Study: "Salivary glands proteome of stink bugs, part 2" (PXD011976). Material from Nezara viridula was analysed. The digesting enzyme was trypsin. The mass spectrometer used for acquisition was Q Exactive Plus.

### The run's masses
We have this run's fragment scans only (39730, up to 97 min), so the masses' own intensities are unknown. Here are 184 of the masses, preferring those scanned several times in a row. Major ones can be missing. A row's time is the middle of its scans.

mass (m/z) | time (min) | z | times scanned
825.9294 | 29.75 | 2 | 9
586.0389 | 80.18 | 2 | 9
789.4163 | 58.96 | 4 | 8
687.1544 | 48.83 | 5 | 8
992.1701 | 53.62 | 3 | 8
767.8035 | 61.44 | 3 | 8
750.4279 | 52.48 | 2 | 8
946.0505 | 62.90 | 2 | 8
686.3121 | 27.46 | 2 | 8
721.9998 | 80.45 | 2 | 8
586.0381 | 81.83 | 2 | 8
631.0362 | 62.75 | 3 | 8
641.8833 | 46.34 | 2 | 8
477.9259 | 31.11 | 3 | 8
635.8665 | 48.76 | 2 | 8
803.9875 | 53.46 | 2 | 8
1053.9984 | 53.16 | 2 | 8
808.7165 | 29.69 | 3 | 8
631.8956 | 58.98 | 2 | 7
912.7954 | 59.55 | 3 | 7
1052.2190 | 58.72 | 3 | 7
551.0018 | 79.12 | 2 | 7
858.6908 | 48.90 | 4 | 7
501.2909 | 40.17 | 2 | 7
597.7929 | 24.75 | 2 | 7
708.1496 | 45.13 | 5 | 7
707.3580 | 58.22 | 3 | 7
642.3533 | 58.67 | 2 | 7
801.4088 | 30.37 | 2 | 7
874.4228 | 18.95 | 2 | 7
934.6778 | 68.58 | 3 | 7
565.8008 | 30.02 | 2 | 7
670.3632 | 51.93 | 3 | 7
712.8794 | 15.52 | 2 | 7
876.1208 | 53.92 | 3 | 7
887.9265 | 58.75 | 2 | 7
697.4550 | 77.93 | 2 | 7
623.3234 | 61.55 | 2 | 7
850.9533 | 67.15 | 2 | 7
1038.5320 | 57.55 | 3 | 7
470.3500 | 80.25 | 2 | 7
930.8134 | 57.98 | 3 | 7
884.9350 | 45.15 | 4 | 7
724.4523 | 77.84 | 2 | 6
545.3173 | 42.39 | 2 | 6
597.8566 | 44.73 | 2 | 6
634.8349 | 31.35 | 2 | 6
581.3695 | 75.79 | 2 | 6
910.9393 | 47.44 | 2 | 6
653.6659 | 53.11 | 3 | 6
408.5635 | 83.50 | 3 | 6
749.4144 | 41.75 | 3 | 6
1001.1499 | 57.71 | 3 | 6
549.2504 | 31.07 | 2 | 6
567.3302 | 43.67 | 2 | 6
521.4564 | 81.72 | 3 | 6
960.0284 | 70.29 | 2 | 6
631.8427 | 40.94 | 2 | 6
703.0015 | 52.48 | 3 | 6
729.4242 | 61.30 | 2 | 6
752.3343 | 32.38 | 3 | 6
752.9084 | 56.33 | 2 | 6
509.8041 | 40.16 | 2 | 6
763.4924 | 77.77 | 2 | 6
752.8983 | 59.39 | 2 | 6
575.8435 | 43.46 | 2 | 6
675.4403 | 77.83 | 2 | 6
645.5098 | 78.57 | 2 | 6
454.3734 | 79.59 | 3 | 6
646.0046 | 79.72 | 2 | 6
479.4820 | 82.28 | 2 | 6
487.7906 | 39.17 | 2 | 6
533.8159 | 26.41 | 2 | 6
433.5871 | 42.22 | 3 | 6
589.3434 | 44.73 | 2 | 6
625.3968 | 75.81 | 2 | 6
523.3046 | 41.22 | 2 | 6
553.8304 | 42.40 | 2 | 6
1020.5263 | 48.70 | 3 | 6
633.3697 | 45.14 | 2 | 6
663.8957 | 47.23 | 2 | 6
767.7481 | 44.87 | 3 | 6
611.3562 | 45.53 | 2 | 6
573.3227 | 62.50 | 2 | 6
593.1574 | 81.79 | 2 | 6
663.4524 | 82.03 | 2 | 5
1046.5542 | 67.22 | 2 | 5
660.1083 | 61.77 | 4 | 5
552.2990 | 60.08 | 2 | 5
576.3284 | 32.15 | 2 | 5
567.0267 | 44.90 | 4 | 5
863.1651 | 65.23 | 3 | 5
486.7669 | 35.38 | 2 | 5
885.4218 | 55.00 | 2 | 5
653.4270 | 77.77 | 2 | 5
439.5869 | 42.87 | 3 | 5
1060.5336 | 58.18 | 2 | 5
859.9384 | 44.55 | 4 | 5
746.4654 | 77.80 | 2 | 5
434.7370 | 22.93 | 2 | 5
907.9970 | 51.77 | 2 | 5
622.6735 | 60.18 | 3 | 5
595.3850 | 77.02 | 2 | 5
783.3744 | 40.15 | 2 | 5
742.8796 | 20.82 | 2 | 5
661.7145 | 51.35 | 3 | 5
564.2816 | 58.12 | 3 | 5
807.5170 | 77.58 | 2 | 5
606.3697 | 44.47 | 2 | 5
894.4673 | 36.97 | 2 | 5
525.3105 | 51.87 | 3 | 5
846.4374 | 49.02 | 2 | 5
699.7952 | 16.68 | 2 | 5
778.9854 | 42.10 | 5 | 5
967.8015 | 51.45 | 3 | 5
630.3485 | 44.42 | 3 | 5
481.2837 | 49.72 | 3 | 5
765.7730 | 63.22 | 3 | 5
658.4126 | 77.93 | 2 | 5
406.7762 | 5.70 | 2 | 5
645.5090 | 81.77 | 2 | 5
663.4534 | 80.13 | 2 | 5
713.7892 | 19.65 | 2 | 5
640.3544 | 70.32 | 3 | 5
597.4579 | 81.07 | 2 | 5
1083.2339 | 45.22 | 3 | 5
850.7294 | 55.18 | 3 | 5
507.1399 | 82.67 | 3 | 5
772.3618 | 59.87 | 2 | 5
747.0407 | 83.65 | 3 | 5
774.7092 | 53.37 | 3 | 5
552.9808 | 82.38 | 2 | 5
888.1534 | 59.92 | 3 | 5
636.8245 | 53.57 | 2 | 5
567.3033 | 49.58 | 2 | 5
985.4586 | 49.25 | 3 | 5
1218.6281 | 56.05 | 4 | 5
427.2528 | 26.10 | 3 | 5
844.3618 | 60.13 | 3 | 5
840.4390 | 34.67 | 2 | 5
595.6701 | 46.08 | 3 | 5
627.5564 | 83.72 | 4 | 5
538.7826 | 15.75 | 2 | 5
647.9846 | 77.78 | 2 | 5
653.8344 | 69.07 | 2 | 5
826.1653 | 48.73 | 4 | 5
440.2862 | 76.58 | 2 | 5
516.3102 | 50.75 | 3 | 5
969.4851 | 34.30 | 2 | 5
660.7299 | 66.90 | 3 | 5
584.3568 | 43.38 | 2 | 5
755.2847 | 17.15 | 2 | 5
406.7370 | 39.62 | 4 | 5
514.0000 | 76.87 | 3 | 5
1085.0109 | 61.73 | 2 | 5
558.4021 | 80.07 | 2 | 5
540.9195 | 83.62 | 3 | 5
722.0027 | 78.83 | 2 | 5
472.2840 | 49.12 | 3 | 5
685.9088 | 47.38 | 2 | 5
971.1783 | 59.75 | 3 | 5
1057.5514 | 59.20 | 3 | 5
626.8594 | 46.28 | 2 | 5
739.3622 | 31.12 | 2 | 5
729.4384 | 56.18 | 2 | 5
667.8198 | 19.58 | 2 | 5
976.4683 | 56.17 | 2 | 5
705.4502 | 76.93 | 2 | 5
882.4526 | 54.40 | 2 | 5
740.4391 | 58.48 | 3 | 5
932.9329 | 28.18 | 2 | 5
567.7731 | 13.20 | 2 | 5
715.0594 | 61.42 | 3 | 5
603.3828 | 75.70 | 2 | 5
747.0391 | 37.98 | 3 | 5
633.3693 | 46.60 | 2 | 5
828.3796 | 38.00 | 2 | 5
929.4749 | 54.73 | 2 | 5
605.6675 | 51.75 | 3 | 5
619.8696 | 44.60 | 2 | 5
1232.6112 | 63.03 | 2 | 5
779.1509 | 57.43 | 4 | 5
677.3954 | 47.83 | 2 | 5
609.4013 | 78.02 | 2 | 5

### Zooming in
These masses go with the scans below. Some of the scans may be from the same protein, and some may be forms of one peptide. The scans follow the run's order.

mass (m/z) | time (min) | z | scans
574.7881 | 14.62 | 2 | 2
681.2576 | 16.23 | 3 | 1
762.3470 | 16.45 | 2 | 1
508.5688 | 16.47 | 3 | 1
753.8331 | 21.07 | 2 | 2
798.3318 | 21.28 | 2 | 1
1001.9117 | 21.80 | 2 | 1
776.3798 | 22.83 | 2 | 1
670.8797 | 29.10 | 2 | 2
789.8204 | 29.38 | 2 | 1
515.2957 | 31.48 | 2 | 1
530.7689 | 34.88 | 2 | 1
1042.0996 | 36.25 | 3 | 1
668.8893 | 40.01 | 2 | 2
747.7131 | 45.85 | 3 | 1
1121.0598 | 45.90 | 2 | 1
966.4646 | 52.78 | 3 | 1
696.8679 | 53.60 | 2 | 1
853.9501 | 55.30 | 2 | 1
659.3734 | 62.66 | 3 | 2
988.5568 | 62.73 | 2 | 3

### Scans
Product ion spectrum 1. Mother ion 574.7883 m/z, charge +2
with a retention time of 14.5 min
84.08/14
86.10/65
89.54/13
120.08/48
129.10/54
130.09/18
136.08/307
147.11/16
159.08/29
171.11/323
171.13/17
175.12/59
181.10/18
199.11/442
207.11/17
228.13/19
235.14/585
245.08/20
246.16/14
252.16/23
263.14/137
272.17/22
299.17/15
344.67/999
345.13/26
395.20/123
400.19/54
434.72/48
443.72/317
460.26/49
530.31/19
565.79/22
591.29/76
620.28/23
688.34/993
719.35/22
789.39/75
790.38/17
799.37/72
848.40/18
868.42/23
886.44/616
Peak assignments: {"175.12": "y1", "591.29": "y6", "688.34": "y7", "344.67": "y7^2", "789.39": "y8", "395.20": "y8^2", "886.44": "y9", "443.72": "y9^2", "263.14": "b2", "868.42": "y9-18", "434.72": "y9-18^2", "235.14": "a2", "171.11": "int. PT-28", "181.10": "int. PT-18", "199.11": "int. PT", "136.08": "immonium Y"}
Proposed sequence: YVPTPGGQSSR, 0.99
Source protein: Basement membrane-specific heparan sulfate proteoglycan core protein (NEZAVI_LOCUS5247, A0A9P0E9U1)

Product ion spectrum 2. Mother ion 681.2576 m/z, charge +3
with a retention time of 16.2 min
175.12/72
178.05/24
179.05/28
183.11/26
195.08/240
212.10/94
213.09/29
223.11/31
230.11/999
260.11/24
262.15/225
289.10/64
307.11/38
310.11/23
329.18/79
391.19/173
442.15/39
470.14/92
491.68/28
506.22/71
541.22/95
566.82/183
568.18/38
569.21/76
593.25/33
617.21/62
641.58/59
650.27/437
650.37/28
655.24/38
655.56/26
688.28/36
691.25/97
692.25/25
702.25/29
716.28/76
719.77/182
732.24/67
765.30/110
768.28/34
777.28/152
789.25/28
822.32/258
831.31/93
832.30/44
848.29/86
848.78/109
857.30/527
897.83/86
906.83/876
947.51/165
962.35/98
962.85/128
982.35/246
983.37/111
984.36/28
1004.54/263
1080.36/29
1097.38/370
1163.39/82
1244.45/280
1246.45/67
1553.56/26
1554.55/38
Peak assignments: {"175.12": "y1", "262.15": "y2", "391.19": "y3", "506.22": "y4", "593.25": "y5", "650.27": "y6", "765.30": "y7", "822.32": "y8", "982.35": "y9", "491.68": "y9^2", "1097.38": "y10", "1244.45": "y11", "691.25": "y12^2", "719.77": "y13^2", "1553.56": "y14", "777.28": "y14^2", "857.30": "y15^2", "906.83": "y16^2", "230.11": "b2", "329.18": "b3", "768.28": "y14-18^2", "848.29": "y15-18^2", "848.78": "y15-17^2", "897.83": "y16-18^2", "962.35": "y17-17^2", "212.10": "b2-18", "213.09": "b2-17", "260.11": "int. VC[Carbamidomethyl]", "310.11": "int. DGH", "470.14": "int. C[Carbamidomethyl]DGH", "962.85": "y17-17^2+i", "1554.55": "y14+i"}
Proposed sequence: TQVC[Carbamidomethyl]DGHFDC[Carbamidomethyl]GDGSDESR, 0.99
Source protein: Basement membrane-specific heparan sulfate proteoglycan core protein (NEZAVI_LOCUS5247, A0A9P0E9U1)

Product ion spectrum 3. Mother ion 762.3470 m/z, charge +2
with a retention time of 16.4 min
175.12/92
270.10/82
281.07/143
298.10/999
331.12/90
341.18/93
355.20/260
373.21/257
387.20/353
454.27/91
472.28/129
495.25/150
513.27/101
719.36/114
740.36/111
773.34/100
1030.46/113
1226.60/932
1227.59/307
Peak assignments: {"175.12": "y1", "387.20": "y3", "773.34": "y7", "1226.60": "y12", "298.10": "b2", "270.10": "a2", "341.18": "int. PVGS", "355.20": "int. GSIP", "454.27": "int. PVGSI"}
Proposed sequence: C[Carbamidomethyl]HPVGSIPSSDPDR, 0.90
Source protein: Basement membrane-specific heparan sulfate proteoglycan core protein (NEZAVI_LOCUS5247, A0A9P0E9U1)

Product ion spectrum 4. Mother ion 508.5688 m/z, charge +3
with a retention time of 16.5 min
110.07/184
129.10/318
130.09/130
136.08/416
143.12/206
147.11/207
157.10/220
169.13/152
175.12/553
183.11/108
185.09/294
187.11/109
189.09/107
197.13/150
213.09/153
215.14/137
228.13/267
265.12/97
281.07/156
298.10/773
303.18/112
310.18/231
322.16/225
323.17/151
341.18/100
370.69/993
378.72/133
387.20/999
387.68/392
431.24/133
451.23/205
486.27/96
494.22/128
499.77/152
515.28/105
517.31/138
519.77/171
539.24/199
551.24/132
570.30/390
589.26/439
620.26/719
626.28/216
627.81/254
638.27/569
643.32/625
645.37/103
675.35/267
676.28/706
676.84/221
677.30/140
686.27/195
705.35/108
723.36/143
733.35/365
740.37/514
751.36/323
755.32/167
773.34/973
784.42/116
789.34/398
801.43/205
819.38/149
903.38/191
The same neutral mass as scan 3, at another charge and at about the same time. Shared peaks include that scan's b2, y1, y3 and y7.
Peak assignments: {"175.12": "y1", "387.20": "y3", "589.26": "y5", "676.28": "y6", "773.34": "y7", "298.10": "b2", "494.22": "b4", "551.24": "b5", "638.27": "b6", "751.36": "b7", "755.32": "y7-18", "620.26": "b6-18", "733.35": "b7-18", "723.36": "a7", "341.18": "int. PVGS", "110.07": "immonium H"}
Proposed sequence: C[Carbamidomethyl]HPVGSIPSSDPDR, 0.99
Source protein: Basement membrane-specific heparan sulfate proteoglycan core protein (NEZAVI_LOCUS5247, A0A9P0E9U1)

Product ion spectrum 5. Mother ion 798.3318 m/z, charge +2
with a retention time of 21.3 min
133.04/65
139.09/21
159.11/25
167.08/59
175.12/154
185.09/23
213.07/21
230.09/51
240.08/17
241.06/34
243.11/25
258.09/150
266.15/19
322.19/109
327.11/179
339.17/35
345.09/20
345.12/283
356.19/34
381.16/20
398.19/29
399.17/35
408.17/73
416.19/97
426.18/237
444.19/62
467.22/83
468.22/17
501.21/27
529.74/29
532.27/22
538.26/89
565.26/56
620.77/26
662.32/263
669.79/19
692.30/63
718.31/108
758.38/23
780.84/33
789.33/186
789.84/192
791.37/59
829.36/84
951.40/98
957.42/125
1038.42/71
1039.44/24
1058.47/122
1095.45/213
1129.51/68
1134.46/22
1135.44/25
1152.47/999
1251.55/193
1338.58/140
Peak assignments: {"175.12": "y1", "322.19": "y2", "662.32": "y5", "791.37": "y6", "951.40": "y7", "1038.42": "y8", "1095.45": "y9", "1152.47": "y10", "1251.55": "y11", "1338.58": "y12", "669.79": "y12^2", "718.31": "y13^2", "258.09": "b2", "345.12": "b3", "444.19": "b4", "501.21": "b5", "1134.46": "y10-18", "1135.44": "y10-17", "240.08": "b2-18", "327.11": "b3-18", "426.18": "b4-18", "133.04": "a1", "230.09": "a2", "416.19": "a4", "789.33": "parent-18^2", "167.08": "int. PS-18", "185.09": "int. PS"}
Proposed sequence: C[Carbamidomethyl]PSVGGSC[Carbamidomethyl]EPNEFR, 0.99
Source protein: Basement membrane-specific heparan sulfate proteoglycan core protein (NEZAVI_LOCUS5247, A0A9P0E9U1)

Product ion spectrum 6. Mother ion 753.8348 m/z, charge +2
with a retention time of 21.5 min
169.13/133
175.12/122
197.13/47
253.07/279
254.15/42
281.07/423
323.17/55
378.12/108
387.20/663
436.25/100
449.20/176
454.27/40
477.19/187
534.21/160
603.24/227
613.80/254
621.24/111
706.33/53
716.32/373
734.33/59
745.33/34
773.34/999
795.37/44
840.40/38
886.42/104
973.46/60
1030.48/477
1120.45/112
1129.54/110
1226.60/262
Relative to scan 3, this peptide measures about 17.02 Da lighter. The peaks in common include scan 3's y1, y3, y7 and y12. Shifted by that mass: that scan's b2 to 281.07.
Peak assignments: {"175.12": "y1", "387.20": "y3", "773.34": "y7", "886.42": "y8", "973.46": "y9", "1030.48": "y10", "1129.54": "y11", "1226.60": "y12", "613.80": "y12^2", "281.07": "b2", "378.12": "b3", "477.19": "b4", "534.21": "b5", "621.24": "b6", "734.33": "b7", "603.24": "b6-18", "716.32": "b7-18", "253.07": "a2", "449.20": "a4", "706.33": "a7", "745.33": "parent-17^2", "169.13": "int. PV-28", "197.13": "int. PV", "254.15": "int. PVG", "454.27": "int. PVGSI"}
Proposed sequence: C[Pyro-carbamidomethyl]HPVGSIPSSDPDR, 0.75
Source protein: Basement membrane-specific heparan sulfate proteoglycan core protein (NEZAVI_LOCUS5247, A0A9P0E9U1), if the peptide is right

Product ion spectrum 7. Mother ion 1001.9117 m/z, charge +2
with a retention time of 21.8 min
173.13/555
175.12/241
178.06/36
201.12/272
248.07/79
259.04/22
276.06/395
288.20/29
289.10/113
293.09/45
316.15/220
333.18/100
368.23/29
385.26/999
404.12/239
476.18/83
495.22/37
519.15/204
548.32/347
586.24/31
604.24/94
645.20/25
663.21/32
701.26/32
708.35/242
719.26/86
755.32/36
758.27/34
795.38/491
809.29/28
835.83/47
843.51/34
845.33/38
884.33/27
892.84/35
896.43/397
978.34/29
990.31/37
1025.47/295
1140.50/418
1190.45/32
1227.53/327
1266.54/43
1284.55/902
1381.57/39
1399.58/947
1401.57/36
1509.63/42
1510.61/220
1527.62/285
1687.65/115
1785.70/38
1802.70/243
Peak assignments: {"175.12": "y1", "288.20": "y2", "385.26": "y3", "548.32": "y4", "708.35": "y5", "795.38": "y6", "896.43": "y7", "1025.47": "y8", "1140.50": "y9", "1227.53": "y10", "1284.55": "y11", "1399.58": "y12", "1527.62": "y13", "1687.65": "y14", "1802.70": "y15", "201.12": "b2", "316.15": "b3", "476.18": "b4", "604.24": "b5", "719.26": "b6", "978.34": "b9", "368.23": "y3-17", "1266.54": "y11-18", "1381.57": "y12-18", "1509.63": "y13-18", "1510.61": "y13-17", "755.32": "y13-18^2", "835.83": "y14-17^2", "892.84": "y15-18^2", "701.26": "b6-18", "758.27": "b7-18", "173.13": "a2", "248.07": "int. SC[Carbamidomethyl]", "276.06": "int. DC[Carbamidomethyl]", "289.10": "int. C[Carbamidomethyl]Q", "404.12": "int. DC[Carbamidomethyl]Q", "519.15": "int. DC[Carbamidomethyl]QD"}
Proposed sequence: TVDC[Carbamidomethyl]QDGSDETSC[Carbamidomethyl]YPIR, 0.99
Source protein: Basement membrane-specific heparan sulfate proteoglycan core protein (NEZAVI_LOCUS5247, A0A9P0E9U1)

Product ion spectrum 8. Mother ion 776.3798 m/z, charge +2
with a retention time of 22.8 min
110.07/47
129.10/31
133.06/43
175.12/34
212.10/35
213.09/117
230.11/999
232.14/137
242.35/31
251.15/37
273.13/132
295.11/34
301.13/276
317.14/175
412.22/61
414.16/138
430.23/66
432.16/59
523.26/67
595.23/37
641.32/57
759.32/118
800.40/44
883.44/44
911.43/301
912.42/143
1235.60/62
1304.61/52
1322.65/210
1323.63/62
Peak assignments: {"133.06": "y1", "230.11": "y2", "317.14": "y3", "430.23": "y4", "641.32": "y6", "251.15": "b2", "523.26": "b5", "911.43": "b8", "1235.60": "b11", "1322.65": "b12", "212.10": "y2-18", "213.09": "y2-17", "412.22": "y4-18", "1304.61": "b12-18", "883.44": "a8", "110.07": "immonium H"}
Proposed sequence: IHGQSPYQPNLSPN, 0.99
Source protein: Basement membrane-specific heparan sulfate proteoglycan core protein (NEZAVI_LOCUS5247, A0A9P0E9U1)

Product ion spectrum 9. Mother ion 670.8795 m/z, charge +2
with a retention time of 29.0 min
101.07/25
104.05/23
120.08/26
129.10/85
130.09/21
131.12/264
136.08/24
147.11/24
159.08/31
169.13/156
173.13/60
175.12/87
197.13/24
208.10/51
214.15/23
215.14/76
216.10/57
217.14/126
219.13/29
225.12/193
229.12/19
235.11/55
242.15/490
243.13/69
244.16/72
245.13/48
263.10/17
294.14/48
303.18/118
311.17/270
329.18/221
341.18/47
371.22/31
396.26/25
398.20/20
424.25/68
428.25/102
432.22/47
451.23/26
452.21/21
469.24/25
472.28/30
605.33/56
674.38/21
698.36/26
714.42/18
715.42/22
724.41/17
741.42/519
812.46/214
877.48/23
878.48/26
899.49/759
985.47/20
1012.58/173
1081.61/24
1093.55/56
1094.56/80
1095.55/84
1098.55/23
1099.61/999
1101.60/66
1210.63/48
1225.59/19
Peak assignments: {"175.12": "y1", "303.18": "y2", "432.22": "y3", "741.42": "y6", "371.22": "y6^2", "812.46": "y7", "899.49": "y8", "1012.58": "y9", "1099.61": "y10", "242.15": "b2", "329.18": "b3", "1210.63": "y11-17", "605.33": "y11-18^2", "225.12": "b2-17", "311.17": "b3-18", "424.25": "b4-18", "214.15": "a2", "159.08": "int. SA", "216.10": "int. QS", "229.12": "int. VE", "101.07": "immonium Q"}
Proposed sequence: IQSISAPLVEQR, 0.99
Source protein: Basement membrane-specific heparan sulfate proteoglycan core protein (NEZAVI_LOCUS5247, A0A9P0E9U1)

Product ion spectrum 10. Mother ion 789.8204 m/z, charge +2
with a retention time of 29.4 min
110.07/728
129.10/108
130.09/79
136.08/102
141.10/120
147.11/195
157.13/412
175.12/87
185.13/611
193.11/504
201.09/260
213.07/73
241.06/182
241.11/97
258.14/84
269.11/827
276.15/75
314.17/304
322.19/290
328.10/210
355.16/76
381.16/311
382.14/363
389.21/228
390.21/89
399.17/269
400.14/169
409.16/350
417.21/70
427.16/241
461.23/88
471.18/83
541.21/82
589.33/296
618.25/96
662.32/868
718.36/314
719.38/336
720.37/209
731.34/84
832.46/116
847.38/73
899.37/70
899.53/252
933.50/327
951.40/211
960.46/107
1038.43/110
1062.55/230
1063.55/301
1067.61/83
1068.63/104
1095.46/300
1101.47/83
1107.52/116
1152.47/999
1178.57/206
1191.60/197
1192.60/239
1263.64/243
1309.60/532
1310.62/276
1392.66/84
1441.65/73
Compared with scan 5, this peptide measures about 17.02 Da lighter. The peaks in common include scan 5's y1, y2, y5, y7, y8, y9 and y10. Shifted by that mass: that scan's b2 to 241.06, b3 to 328.10, b4 to 427.16.
Peak assignments: {"175.12": "y1", "322.19": "y2", "662.32": "y5", "951.40": "y7", "1038.43": "y8", "1095.46": "y9", "1152.47": "y10", "241.06": "b2", "328.10": "b3", "427.16": "b4", "541.21": "b6", "409.16": "b4-18", "213.07": "a2", "399.17": "a4"}
Proposed sequence: C[Pyro-carbamidomethyl]PSVGGSC[Carbamidomethyl]EPNEFR, 0.75
Source protein: Basement membrane-specific heparan sulfate proteoglycan core protein (NEZAVI_LOCUS5247, A0A9P0E9U1), if the peptide is right

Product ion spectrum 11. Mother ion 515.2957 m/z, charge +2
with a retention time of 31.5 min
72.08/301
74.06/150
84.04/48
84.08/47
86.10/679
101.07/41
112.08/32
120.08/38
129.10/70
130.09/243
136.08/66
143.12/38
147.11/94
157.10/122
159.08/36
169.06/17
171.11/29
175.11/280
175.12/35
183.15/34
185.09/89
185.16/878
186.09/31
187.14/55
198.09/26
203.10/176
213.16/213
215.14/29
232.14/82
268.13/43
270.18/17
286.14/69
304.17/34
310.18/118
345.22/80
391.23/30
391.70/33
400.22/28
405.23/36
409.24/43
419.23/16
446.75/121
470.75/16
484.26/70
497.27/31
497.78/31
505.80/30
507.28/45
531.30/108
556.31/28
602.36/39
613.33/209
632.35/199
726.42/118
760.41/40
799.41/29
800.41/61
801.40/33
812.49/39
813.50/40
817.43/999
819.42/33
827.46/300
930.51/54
Peak assignments: {"175.12": "y1", "232.14": "y2", "345.22": "y3", "531.30": "y4", "632.35": "y5", "760.41": "y6", "817.43": "y7", "930.51": "y8", "213.16": "b2", "270.18": "b3", "799.41": "y7-18", "800.41": "y7-17", "185.16": "a2", "143.12": "int. IG-28", "171.11": "int. IG", "186.09": "int. GQ", "400.22": "int. IGQT", "72.08": "immonium V", "74.06": "immonium T", "84.04": "immonium Q-17", "86.10": "immonium L/I", "101.07": "immonium Q"}
Proposed sequence: VIGQTWLGR, 0.99
Source protein: Basement membrane-specific heparan sulfate proteoglycan core protein (NEZAVI_LOCUS5247, A0A9P0E9U1)

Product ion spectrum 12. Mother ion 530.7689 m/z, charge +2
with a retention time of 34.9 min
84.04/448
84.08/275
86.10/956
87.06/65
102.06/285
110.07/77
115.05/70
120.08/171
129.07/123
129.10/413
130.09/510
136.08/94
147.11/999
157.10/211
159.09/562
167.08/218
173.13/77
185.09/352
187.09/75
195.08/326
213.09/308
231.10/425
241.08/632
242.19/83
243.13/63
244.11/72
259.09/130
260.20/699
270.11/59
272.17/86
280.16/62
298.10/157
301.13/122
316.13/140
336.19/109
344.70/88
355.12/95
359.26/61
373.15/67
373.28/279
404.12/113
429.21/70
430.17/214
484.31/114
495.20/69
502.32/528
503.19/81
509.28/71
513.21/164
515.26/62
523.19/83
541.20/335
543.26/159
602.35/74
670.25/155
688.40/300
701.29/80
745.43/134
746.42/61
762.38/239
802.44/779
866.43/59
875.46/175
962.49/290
Peak assignments: {"147.11": "y1", "260.20": "y2", "373.28": "y3", "502.32": "y4", "688.40": "y5", "344.70": "y5^2", "802.44": "y7", "259.09": "b2", "129.10": "y1-18", "130.09": "y1-17", "242.19": "y2-18", "484.31": "y4-18", "336.19": "y5-17^2", "241.08": "b2-18", "298.10": "b3-18", "355.12": "b4-18", "541.20": "b5-18", "670.25": "b6-18", "102.06": "a1", "231.10": "a2", "87.06": "int. GG-28", "115.05": "int. GG", "243.13": "int. EI", "244.11": "int. GW", "301.13": "int. GGW", "316.13": "int. WE", "373.15": "int. GWE", "429.21": "int. WEI", "430.17": "int. EGGW", "84.04": "immonium E-18", "84.08": "immonium K-17", "86.10": "immonium L/I", "159.09": "immonium W"}
Proposed sequence: EEGGWEILK, 0.99
Source protein: Basement membrane-specific heparan sulfate proteoglycan core protein (NEZAVI_LOCUS5247, A0A9P0E9U1)

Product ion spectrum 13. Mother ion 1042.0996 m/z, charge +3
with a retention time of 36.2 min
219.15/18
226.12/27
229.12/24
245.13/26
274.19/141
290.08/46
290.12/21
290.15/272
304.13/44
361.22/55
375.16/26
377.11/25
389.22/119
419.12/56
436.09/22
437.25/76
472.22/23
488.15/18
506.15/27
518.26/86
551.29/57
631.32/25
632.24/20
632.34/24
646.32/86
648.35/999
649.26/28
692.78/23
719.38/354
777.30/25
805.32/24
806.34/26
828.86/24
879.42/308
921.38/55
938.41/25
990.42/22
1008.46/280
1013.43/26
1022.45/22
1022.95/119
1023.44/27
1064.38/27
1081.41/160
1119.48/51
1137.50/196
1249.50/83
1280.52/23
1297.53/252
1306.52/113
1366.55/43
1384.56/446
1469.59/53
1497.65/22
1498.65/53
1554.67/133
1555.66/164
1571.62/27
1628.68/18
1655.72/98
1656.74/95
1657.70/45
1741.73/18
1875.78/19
Peak assignments: {"274.19": "y2", "437.25": "y3", "551.29": "y4", "648.35": "y5", "719.38": "y6", "879.42": "y7", "1008.46": "y8", "1137.50": "y9", "1297.53": "y10", "649.26": "y10^2", "1384.56": "y11", "692.78": "y11^2", "1497.65": "y12", "1554.67": "y13", "1655.72": "y14", "1875.78": "y16", "938.41": "y16^2", "1022.45": "y18^2", "290.15": "b3", "389.22": "b4", "518.26": "b5", "646.32": "b6", "806.34": "b7", "921.38": "b8", "1081.41": "b9", "1249.50": "b11", "1306.52": "b12", "1469.59": "b13", "631.32": "y5-17", "1119.48": "y9-18", "1280.52": "y10-17", "1366.55": "y11-18", "1064.38": "b9-17", "361.22": "a4", "226.12": "int. PAG", "229.12": "int. VE", "290.08": "int. C[Carbamidomethyl]E", "375.16": "int. PNY", "377.11": "int. SC[Carbamidomethyl]E", "419.12": "int. C[Carbamidomethyl]EE", "436.09": "int. C[Carbamidomethyl]DC[Carbamidomethyl]", "506.15": "int. SC[Carbamidomethyl]EE", "1555.66": "y13+i"}
Proposed sequence: AAFVEQC[Carbamidomethyl]DC[Carbamidomethyl]PAGYTGLSC[Carbamidomethyl]EEC[Carbamidomethyl]APNYVR, 0.99
Source protein: Basement membrane-specific heparan sulfate proteoglycan core protein (NEZAVI_LOCUS5247, A0A9P0E9U1)

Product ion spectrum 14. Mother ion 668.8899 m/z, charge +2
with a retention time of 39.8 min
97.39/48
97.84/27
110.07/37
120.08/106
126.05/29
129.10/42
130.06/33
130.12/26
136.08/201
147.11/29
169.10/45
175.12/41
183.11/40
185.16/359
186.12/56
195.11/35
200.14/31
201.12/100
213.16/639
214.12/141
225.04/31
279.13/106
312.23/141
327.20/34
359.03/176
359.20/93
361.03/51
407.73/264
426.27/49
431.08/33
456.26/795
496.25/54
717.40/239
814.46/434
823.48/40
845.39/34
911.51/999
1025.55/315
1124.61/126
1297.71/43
Peak assignments: {"175.12": "y1", "717.40": "y6", "359.20": "y6^2", "814.46": "y7", "407.73": "y7^2", "911.51": "y8", "456.26": "y8^2", "1025.55": "y9", "213.16": "b2", "312.23": "b3", "426.27": "b4", "185.16": "a2", "186.12": "int. VN-28", "195.11": "int. PP", "214.12": "int. VN", "120.08": "immonium F"}
Proposed sequence: IVVNPPPFANLR, 0.99
Source protein: Basement membrane-specific heparan sulfate proteoglycan core protein (NEZAVI_LOCUS5247, A0A9P0E9U1)

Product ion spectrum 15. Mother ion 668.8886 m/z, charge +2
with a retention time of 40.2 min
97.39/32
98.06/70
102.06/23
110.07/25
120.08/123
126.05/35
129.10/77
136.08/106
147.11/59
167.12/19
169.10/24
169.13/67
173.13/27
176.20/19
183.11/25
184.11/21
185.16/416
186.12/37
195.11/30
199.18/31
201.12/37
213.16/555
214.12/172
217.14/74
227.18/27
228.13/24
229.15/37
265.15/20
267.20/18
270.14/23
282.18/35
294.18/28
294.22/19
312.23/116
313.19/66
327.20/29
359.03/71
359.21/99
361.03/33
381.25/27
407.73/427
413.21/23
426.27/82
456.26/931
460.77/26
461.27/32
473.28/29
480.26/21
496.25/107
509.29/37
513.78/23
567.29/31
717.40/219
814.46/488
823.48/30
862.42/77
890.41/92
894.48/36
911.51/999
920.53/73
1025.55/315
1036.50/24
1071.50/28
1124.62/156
Same precursor as scan 14 and at about the same time. The peaks in common include scan 14's b4, y6, y6^2, y7, y7^2, y8, y8^2 and y9.
Peak assignments: {"473.28": "y4", "717.40": "y6", "359.21": "y6^2", "814.46": "y7", "407.73": "y7^2", "911.51": "y8", "456.26": "y8^2", "1025.55": "y9", "1124.62": "y10", "213.16": "b2", "312.23": "b3", "426.27": "b4", "894.48": "y8-17", "294.22": "b3-18", "185.16": "a2", "167.12": "int. PP-28", "186.12": "int. VN-28", "195.11": "int. PP", "214.12": "int. VN", "228.13": "int. NL", "313.19": "int. VVN", "120.08": "immonium F"}
Proposed sequence: IVVNPPPFANLR, 0.99
Source protein: Basement membrane-specific heparan sulfate proteoglycan core protein (NEZAVI_LOCUS5247, A0A9P0E9U1)

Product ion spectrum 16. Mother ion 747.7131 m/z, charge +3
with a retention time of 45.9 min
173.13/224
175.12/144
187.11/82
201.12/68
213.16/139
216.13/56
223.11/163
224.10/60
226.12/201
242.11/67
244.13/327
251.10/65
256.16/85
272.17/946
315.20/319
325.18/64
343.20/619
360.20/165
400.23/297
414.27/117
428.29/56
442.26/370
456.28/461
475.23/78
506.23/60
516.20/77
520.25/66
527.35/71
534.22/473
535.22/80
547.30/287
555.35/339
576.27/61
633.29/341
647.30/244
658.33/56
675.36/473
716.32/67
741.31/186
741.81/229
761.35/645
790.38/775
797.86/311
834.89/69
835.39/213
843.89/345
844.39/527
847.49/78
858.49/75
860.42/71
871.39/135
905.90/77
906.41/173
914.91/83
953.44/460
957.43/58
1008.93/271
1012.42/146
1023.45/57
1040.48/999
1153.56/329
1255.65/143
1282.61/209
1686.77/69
Peak assignments: {"175.12": "y1", "272.17": "y2", "400.23": "y3", "547.30": "y4", "675.36": "y5", "790.38": "y6", "953.44": "y7", "1040.48": "y8", "1153.56": "y9", "1282.61": "y10", "1686.77": "y14", "843.89": "y14^2", "187.11": "b2", "244.13": "b3", "343.20": "b4", "442.26": "b5", "555.35": "b6", "658.33": "y5-17", "1023.45": "y8-17", "633.29": "y10-17^2", "834.89": "y14-18^2", "226.12": "b3-18", "325.18": "b4-18", "216.13": "a3", "315.20": "a4", "527.35": "a6", "173.13": "int. LS-28", "201.12": "int. LS", "213.16": "int. VI", "223.11": "int. SY-28", "224.10": "int. PGS-18", "242.11": "int. PGS", "251.10": "int. SY", "256.16": "int. GVV", "534.22": "int. PGSYE", "647.30": "int. PGSYEL", "844.39": "y14^2+i"}
Proposed sequence: VSGVVIPGSYELSYDQFQPR, 0.99
Source protein: Basement membrane-specific heparan sulfate proteoglycan core protein (NEZAVI_LOCUS5247, A0A9P0E9U1)

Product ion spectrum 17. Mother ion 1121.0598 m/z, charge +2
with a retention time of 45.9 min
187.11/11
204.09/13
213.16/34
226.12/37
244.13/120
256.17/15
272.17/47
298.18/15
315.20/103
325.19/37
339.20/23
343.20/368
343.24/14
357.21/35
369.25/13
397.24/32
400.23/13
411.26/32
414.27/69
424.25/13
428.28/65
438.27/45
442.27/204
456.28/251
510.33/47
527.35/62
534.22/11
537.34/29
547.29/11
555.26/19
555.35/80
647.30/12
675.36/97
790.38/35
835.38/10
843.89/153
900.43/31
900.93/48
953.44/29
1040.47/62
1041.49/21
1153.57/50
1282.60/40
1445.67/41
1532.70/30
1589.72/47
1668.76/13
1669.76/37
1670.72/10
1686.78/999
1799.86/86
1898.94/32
The same neutral mass as scan 16, at another charge and at about the same time. Shared peaks include scan 16's y5, y6, y7, y8, y9, y10, y14 and y14^2.
Peak assignments: {"272.17": "y2", "400.23": "y3", "547.29": "y4", "675.36": "y5", "790.38": "y6", "953.44": "y7", "1040.47": "y8", "1153.57": "y9", "1282.60": "y10", "1445.67": "y11", "1532.70": "y12", "1589.72": "y13", "1686.78": "y14", "843.89": "y14^2", "1799.86": "y15", "900.43": "y15^2", "1898.94": "y16", "187.11": "b2", "244.13": "b3", "343.20": "b4", "442.27": "b5", "555.35": "b6", "1668.76": "y14-18", "1669.76": "y14-17", "835.38": "y14-17^2", "226.12": "b3-18", "325.19": "b4-18", "424.25": "b5-18", "537.34": "b6-18", "315.20": "a4", "414.27": "a5", "527.35": "a6", "213.16": "int. VI", "256.17": "int. GVV", "369.25": "int. GVVI", "534.22": "int. PGSYE", "647.30": "int. PGSYEL"}
Proposed sequence: VSGVVIPGSYELSYDQFQPR, 0.99
Source protein: Basement membrane-specific heparan sulfate proteoglycan core protein (NEZAVI_LOCUS5247, A0A9P0E9U1)

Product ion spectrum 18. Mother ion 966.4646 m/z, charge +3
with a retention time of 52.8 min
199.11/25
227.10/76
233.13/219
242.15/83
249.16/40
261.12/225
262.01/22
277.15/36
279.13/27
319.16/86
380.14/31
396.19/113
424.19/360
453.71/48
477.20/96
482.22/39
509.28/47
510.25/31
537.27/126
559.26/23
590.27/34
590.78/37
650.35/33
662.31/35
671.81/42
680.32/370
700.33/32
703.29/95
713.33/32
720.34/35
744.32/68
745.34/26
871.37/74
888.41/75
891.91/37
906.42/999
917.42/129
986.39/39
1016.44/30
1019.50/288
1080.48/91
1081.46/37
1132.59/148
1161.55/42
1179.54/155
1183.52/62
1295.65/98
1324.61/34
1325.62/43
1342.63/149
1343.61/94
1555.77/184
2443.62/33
Peak assignments: {"319.16": "y3", "482.22": "y4", "680.32": "y6", "906.42": "y8", "453.71": "y8^2", "1019.50": "y9", "510.25": "y9^2", "1132.59": "y10", "1295.65": "y11", "1555.77": "y13", "242.15": "b2", "917.42": "b9", "1080.48": "b10", "1179.54": "b11", "662.31": "y6-18", "888.41": "y8-18", "1161.55": "b11-18", "1324.61": "b12-18", "199.11": "int. PT", "227.10": "int. PE", "233.13": "int. YP-28", "249.16": "int. YI-28", "261.12": "int. YP", "277.15": "int. YI", "380.14": "int. TYN[Deamidated]", "424.19": "int. YPY", "477.20": "int. PTYN[Deamidated]", "537.27": "int. PYYI", "650.35": "int. PYYIL", "703.29": "int. PEPTYN[Deamidated]", "1325.62": "b12-18+i"}
Proposed sequence: IQSSEGSLDYVYPYYILPEPTYN[Deamidated]GK, 0.95
Source protein: Basement membrane-specific heparan sulfate proteoglycan core protein (NEZAVI_LOCUS5247, A0A9P0E9U1)

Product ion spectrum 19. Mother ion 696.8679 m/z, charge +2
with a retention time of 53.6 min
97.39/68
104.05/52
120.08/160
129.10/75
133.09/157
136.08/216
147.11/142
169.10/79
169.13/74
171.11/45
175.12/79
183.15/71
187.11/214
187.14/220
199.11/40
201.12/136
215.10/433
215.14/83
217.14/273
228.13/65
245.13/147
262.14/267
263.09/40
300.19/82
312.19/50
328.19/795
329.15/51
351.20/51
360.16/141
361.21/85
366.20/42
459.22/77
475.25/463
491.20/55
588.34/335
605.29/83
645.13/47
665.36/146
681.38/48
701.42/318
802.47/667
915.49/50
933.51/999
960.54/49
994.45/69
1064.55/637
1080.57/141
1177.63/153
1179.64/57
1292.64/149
Peak assignments: {"147.11": "y1", "262.14": "y2", "361.21": "y3", "475.25": "y4", "588.34": "y5", "701.42": "y6", "802.47": "y7", "933.51": "y8", "1064.55": "y9", "1177.63": "y10", "1292.64": "y11", "215.10": "b2", "328.19": "b3", "459.22": "b4", "129.10": "y1-18", "915.49": "y8-18", "187.11": "a2", "300.19": "a3", "187.14": "int. TL-28", "215.14": "int. TL", "217.14": "int. IM-28", "228.13": "int. LN", "245.13": "int. IM", "263.09": "int. MM", "329.15": "int. NVD", "360.16": "int. DIM", "491.20": "int. DIMM", "104.05": "immonium M"}
Proposed sequence: VDIMMTLLNVDK picked at isotope +1, 0.99
Source protein: Basement membrane-specific heparan sulfate proteoglycan core protein (NEZAVI_LOCUS5247, A0A9P0E9U1)

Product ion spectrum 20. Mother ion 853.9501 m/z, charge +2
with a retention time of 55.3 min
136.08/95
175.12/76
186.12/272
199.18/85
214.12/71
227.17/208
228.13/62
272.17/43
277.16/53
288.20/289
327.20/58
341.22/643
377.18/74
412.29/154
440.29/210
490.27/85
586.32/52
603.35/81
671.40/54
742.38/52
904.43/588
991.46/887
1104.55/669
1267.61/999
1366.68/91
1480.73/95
Peak assignments: {"175.12": "y1", "288.20": "y2", "904.43": "y7", "991.46": "y8", "1104.55": "y9", "1267.61": "y10", "1366.68": "y11", "1480.73": "y12", "227.17": "b2", "341.22": "b3", "440.29": "b4", "603.35": "b5", "586.32": "b5-17", "199.18": "a2", "412.29": "a4", "186.12": "int. NV-28", "214.12": "int. NV", "228.13": "int. LN", "277.16": "int. YI", "327.20": "int. LNV", "377.18": "int. NVY", "490.27": "int. LNVY", "136.08": "immonium Y"}
Proposed sequence: LLNVYISPSWMDIR, 0.99
Source protein: Basement membrane-specific heparan sulfate proteoglycan core protein (NEZAVI_LOCUS5247, A0A9P0E9U1)

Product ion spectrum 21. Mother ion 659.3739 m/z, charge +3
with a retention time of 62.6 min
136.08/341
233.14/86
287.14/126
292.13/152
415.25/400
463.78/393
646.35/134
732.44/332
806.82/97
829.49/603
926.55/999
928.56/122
Peak assignments: {"732.44": "y6", "829.49": "y7", "415.25": "y7^2", "926.55": "y8", "463.78": "y8^2", "287.14": "b3", "646.35": "b6", "292.13": "int. YQ", "136.08": "immonium Y"}
Proposed sequence: SAQLFVYQLPPPISIFR, 0.90
Source protein: Basement membrane-specific heparan sulfate proteoglycan core protein (NEZAVI_LOCUS5247, A0A9P0E9U1)

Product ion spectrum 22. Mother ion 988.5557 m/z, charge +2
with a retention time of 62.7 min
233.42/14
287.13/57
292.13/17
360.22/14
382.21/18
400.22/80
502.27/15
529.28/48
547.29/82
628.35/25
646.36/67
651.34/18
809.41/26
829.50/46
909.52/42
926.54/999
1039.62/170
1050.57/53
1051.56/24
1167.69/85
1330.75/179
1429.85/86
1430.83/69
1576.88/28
The same neutral mass as scan 21, in a different charge state and at about the same time. The peaks in common include scan 21's b3, b6, y7 and y8.
Peak assignments: {"829.50": "y7", "926.54": "y8", "1039.62": "y9", "1167.69": "y10", "1330.75": "y11", "1576.88": "y13", "909.52": "y15^2", "287.13": "b3", "400.22": "b4", "547.29": "b5", "646.36": "b6", "809.41": "b7", "1050.57": "b9", "382.21": "b4-18", "529.28": "b5-18", "628.35": "b6-18", "292.13": "int. YQ", "502.27": "int. YQLP"}
Proposed sequence: SAQLFVYQLPPPISIFR, 0.99
Source protein: Basement membrane-specific heparan sulfate proteoglycan core protein (NEZAVI_LOCUS5247, A0A9P0E9U1)

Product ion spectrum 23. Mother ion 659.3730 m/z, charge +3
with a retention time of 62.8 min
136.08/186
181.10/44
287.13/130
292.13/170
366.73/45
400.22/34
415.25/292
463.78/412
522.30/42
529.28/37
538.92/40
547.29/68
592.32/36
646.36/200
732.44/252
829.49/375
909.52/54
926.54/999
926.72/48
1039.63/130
The same neutral mass as scan 22, at another charge and at about the same time. Recurring here: that scan's b3, b4, b5, b6, y7, y8, y9 and y15^2.
Peak assignments: {"522.30": "y4", "732.44": "y6", "366.73": "y6^2", "829.49": "y7", "415.25": "y7^2", "926.54": "y8", "463.78": "y8^2", "1039.63": "y9", "909.52": "y15^2", "287.13": "b3", "400.22": "b4", "547.29": "b5", "646.36": "b6", "529.28": "b5-18", "292.13": "int. YQ", "136.08": "immonium Y"}
Proposed sequence: SAQLFVYQLPPPISIFR, 0.99
Source protein: Basement membrane-specific heparan sulfate proteoglycan core protein (NEZAVI_LOCUS5247, A0A9P0E9U1)

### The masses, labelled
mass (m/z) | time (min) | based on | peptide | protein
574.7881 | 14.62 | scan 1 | YVPTPGGQSSR | Basement membrane-specific heparan sulfate proteoglycan core protein (A0A9P0E9U1)
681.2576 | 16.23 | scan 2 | TQVC[Carbamidomethyl]DGHFDC[Carbamidomethyl]GDGSDESR | Basement membrane-specific heparan sulfate proteoglycan core protein (A0A9P0E9U1)
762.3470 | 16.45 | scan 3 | C[Carbamidomethyl]HPVGSIPSSDPDR | Basement membrane-specific heparan sulfate proteoglycan core protein (A0A9P0E9U1)
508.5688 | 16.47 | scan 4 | C[Carbamidomethyl]HPVGSIPSSDPDR | Basement membrane-specific heparan sulfate proteoglycan core protein (A0A9P0E9U1)
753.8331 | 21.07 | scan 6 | C[Pyro-carbamidomethyl]HPVGSIPSSDPDR (uncertain) | Basement membrane-specific heparan sulfate proteoglycan core protein (A0A9P0E9U1), if the peptide is right
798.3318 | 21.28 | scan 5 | C[Carbamidomethyl]PSVGGSC[Carbamidomethyl]EPNEFR | Basement membrane-specific heparan sulfate proteoglycan core protein (A0A9P0E9U1)
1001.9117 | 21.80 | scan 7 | TVDC[Carbamidomethyl]QDGSDETSC[Carbamidomethyl]YPIR | Basement membrane-specific heparan sulfate proteoglycan core protein (A0A9P0E9U1)
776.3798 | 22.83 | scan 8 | IHGQSPYQPNLSPN | Basement membrane-specific heparan sulfate proteoglycan core protein (A0A9P0E9U1)
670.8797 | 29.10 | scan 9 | IQSISAPLVEQR | Basement membrane-specific heparan sulfate proteoglycan core protein (A0A9P0E9U1)
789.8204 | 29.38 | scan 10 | C[Pyro-carbamidomethyl]PSVGGSC[Carbamidomethyl]EPNEFR (uncertain) | Basement membrane-specific heparan sulfate proteoglycan core protein (A0A9P0E9U1), if the peptide is right
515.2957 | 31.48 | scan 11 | VIGQTWLGR | Basement membrane-specific heparan sulfate proteoglycan core protein (A0A9P0E9U1)
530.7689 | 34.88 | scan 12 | EEGGWEILK | Basement membrane-specific heparan sulfate proteoglycan core protein (A0A9P0E9U1)
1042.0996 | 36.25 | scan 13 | AAFVEQC[Carbamidomethyl]DC[Carbamidomethyl]PAGYTGLSC[Carbamidomethyl]EEC[Carbamidomethyl]APNYVR | Basement membrane-specific heparan sulfate proteoglycan core protein (A0A9P0E9U1)
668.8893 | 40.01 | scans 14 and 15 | IVVNPPPFANLR | Basement membrane-specific heparan sulfate proteoglycan core protein (A0A9P0E9U1)
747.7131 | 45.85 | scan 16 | VSGVVIPGSYELSYDQFQPR | Basement membrane-specific heparan sulfate proteoglycan core protein (A0A9P0E9U1)
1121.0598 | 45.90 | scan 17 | VSGVVIPGSYELSYDQFQPR | Basement membrane-specific heparan sulfate proteoglycan core protein (A0A9P0E9U1)
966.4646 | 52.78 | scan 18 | IQSSEGSLDYVYPYYILPEPTYN[Deamidated]GK | Basement membrane-specific heparan sulfate proteoglycan core protein (A0A9P0E9U1)
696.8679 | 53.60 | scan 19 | VDIMMTLLNVDK picked at isotope +1 | Basement membrane-specific heparan sulfate proteoglycan core protein (A0A9P0E9U1)
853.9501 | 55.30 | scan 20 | LLNVYISPSWMDIR | Basement membrane-specific heparan sulfate proteoglycan core protein (A0A9P0E9U1)
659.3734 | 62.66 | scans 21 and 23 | SAQLFVYQLPPPISIFR | Basement membrane-specific heparan sulfate proteoglycan core protein (A0A9P0E9U1)
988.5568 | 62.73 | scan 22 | SAQLFVYQLPPPISIFR | Basement membrane-specific heparan sulfate proteoglycan core protein (A0A9P0E9U1)

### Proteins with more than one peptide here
- Scans 1, 2, 3, 4, 5, 7, 8, 9, 11, 12, 13, 14, 15, 16, 17, 18, 19, 20, 21, 22 and 23: 16 peptides of Basement membrane-specific heparan sulfate proteoglycan core protein (NEZAVI_LOCUS5247, A0A9P0E9U1). These scans cover residues 836-867, 927-955, 1067-1111, 1117-1141, 1199-1207, 1218-1229, 1264-1290, 1294-1302, 1384-1397, 1472-1491, 1519-1529 and 1558-1569 of its 3927 residues. Scans 6 and 10 may belong here too.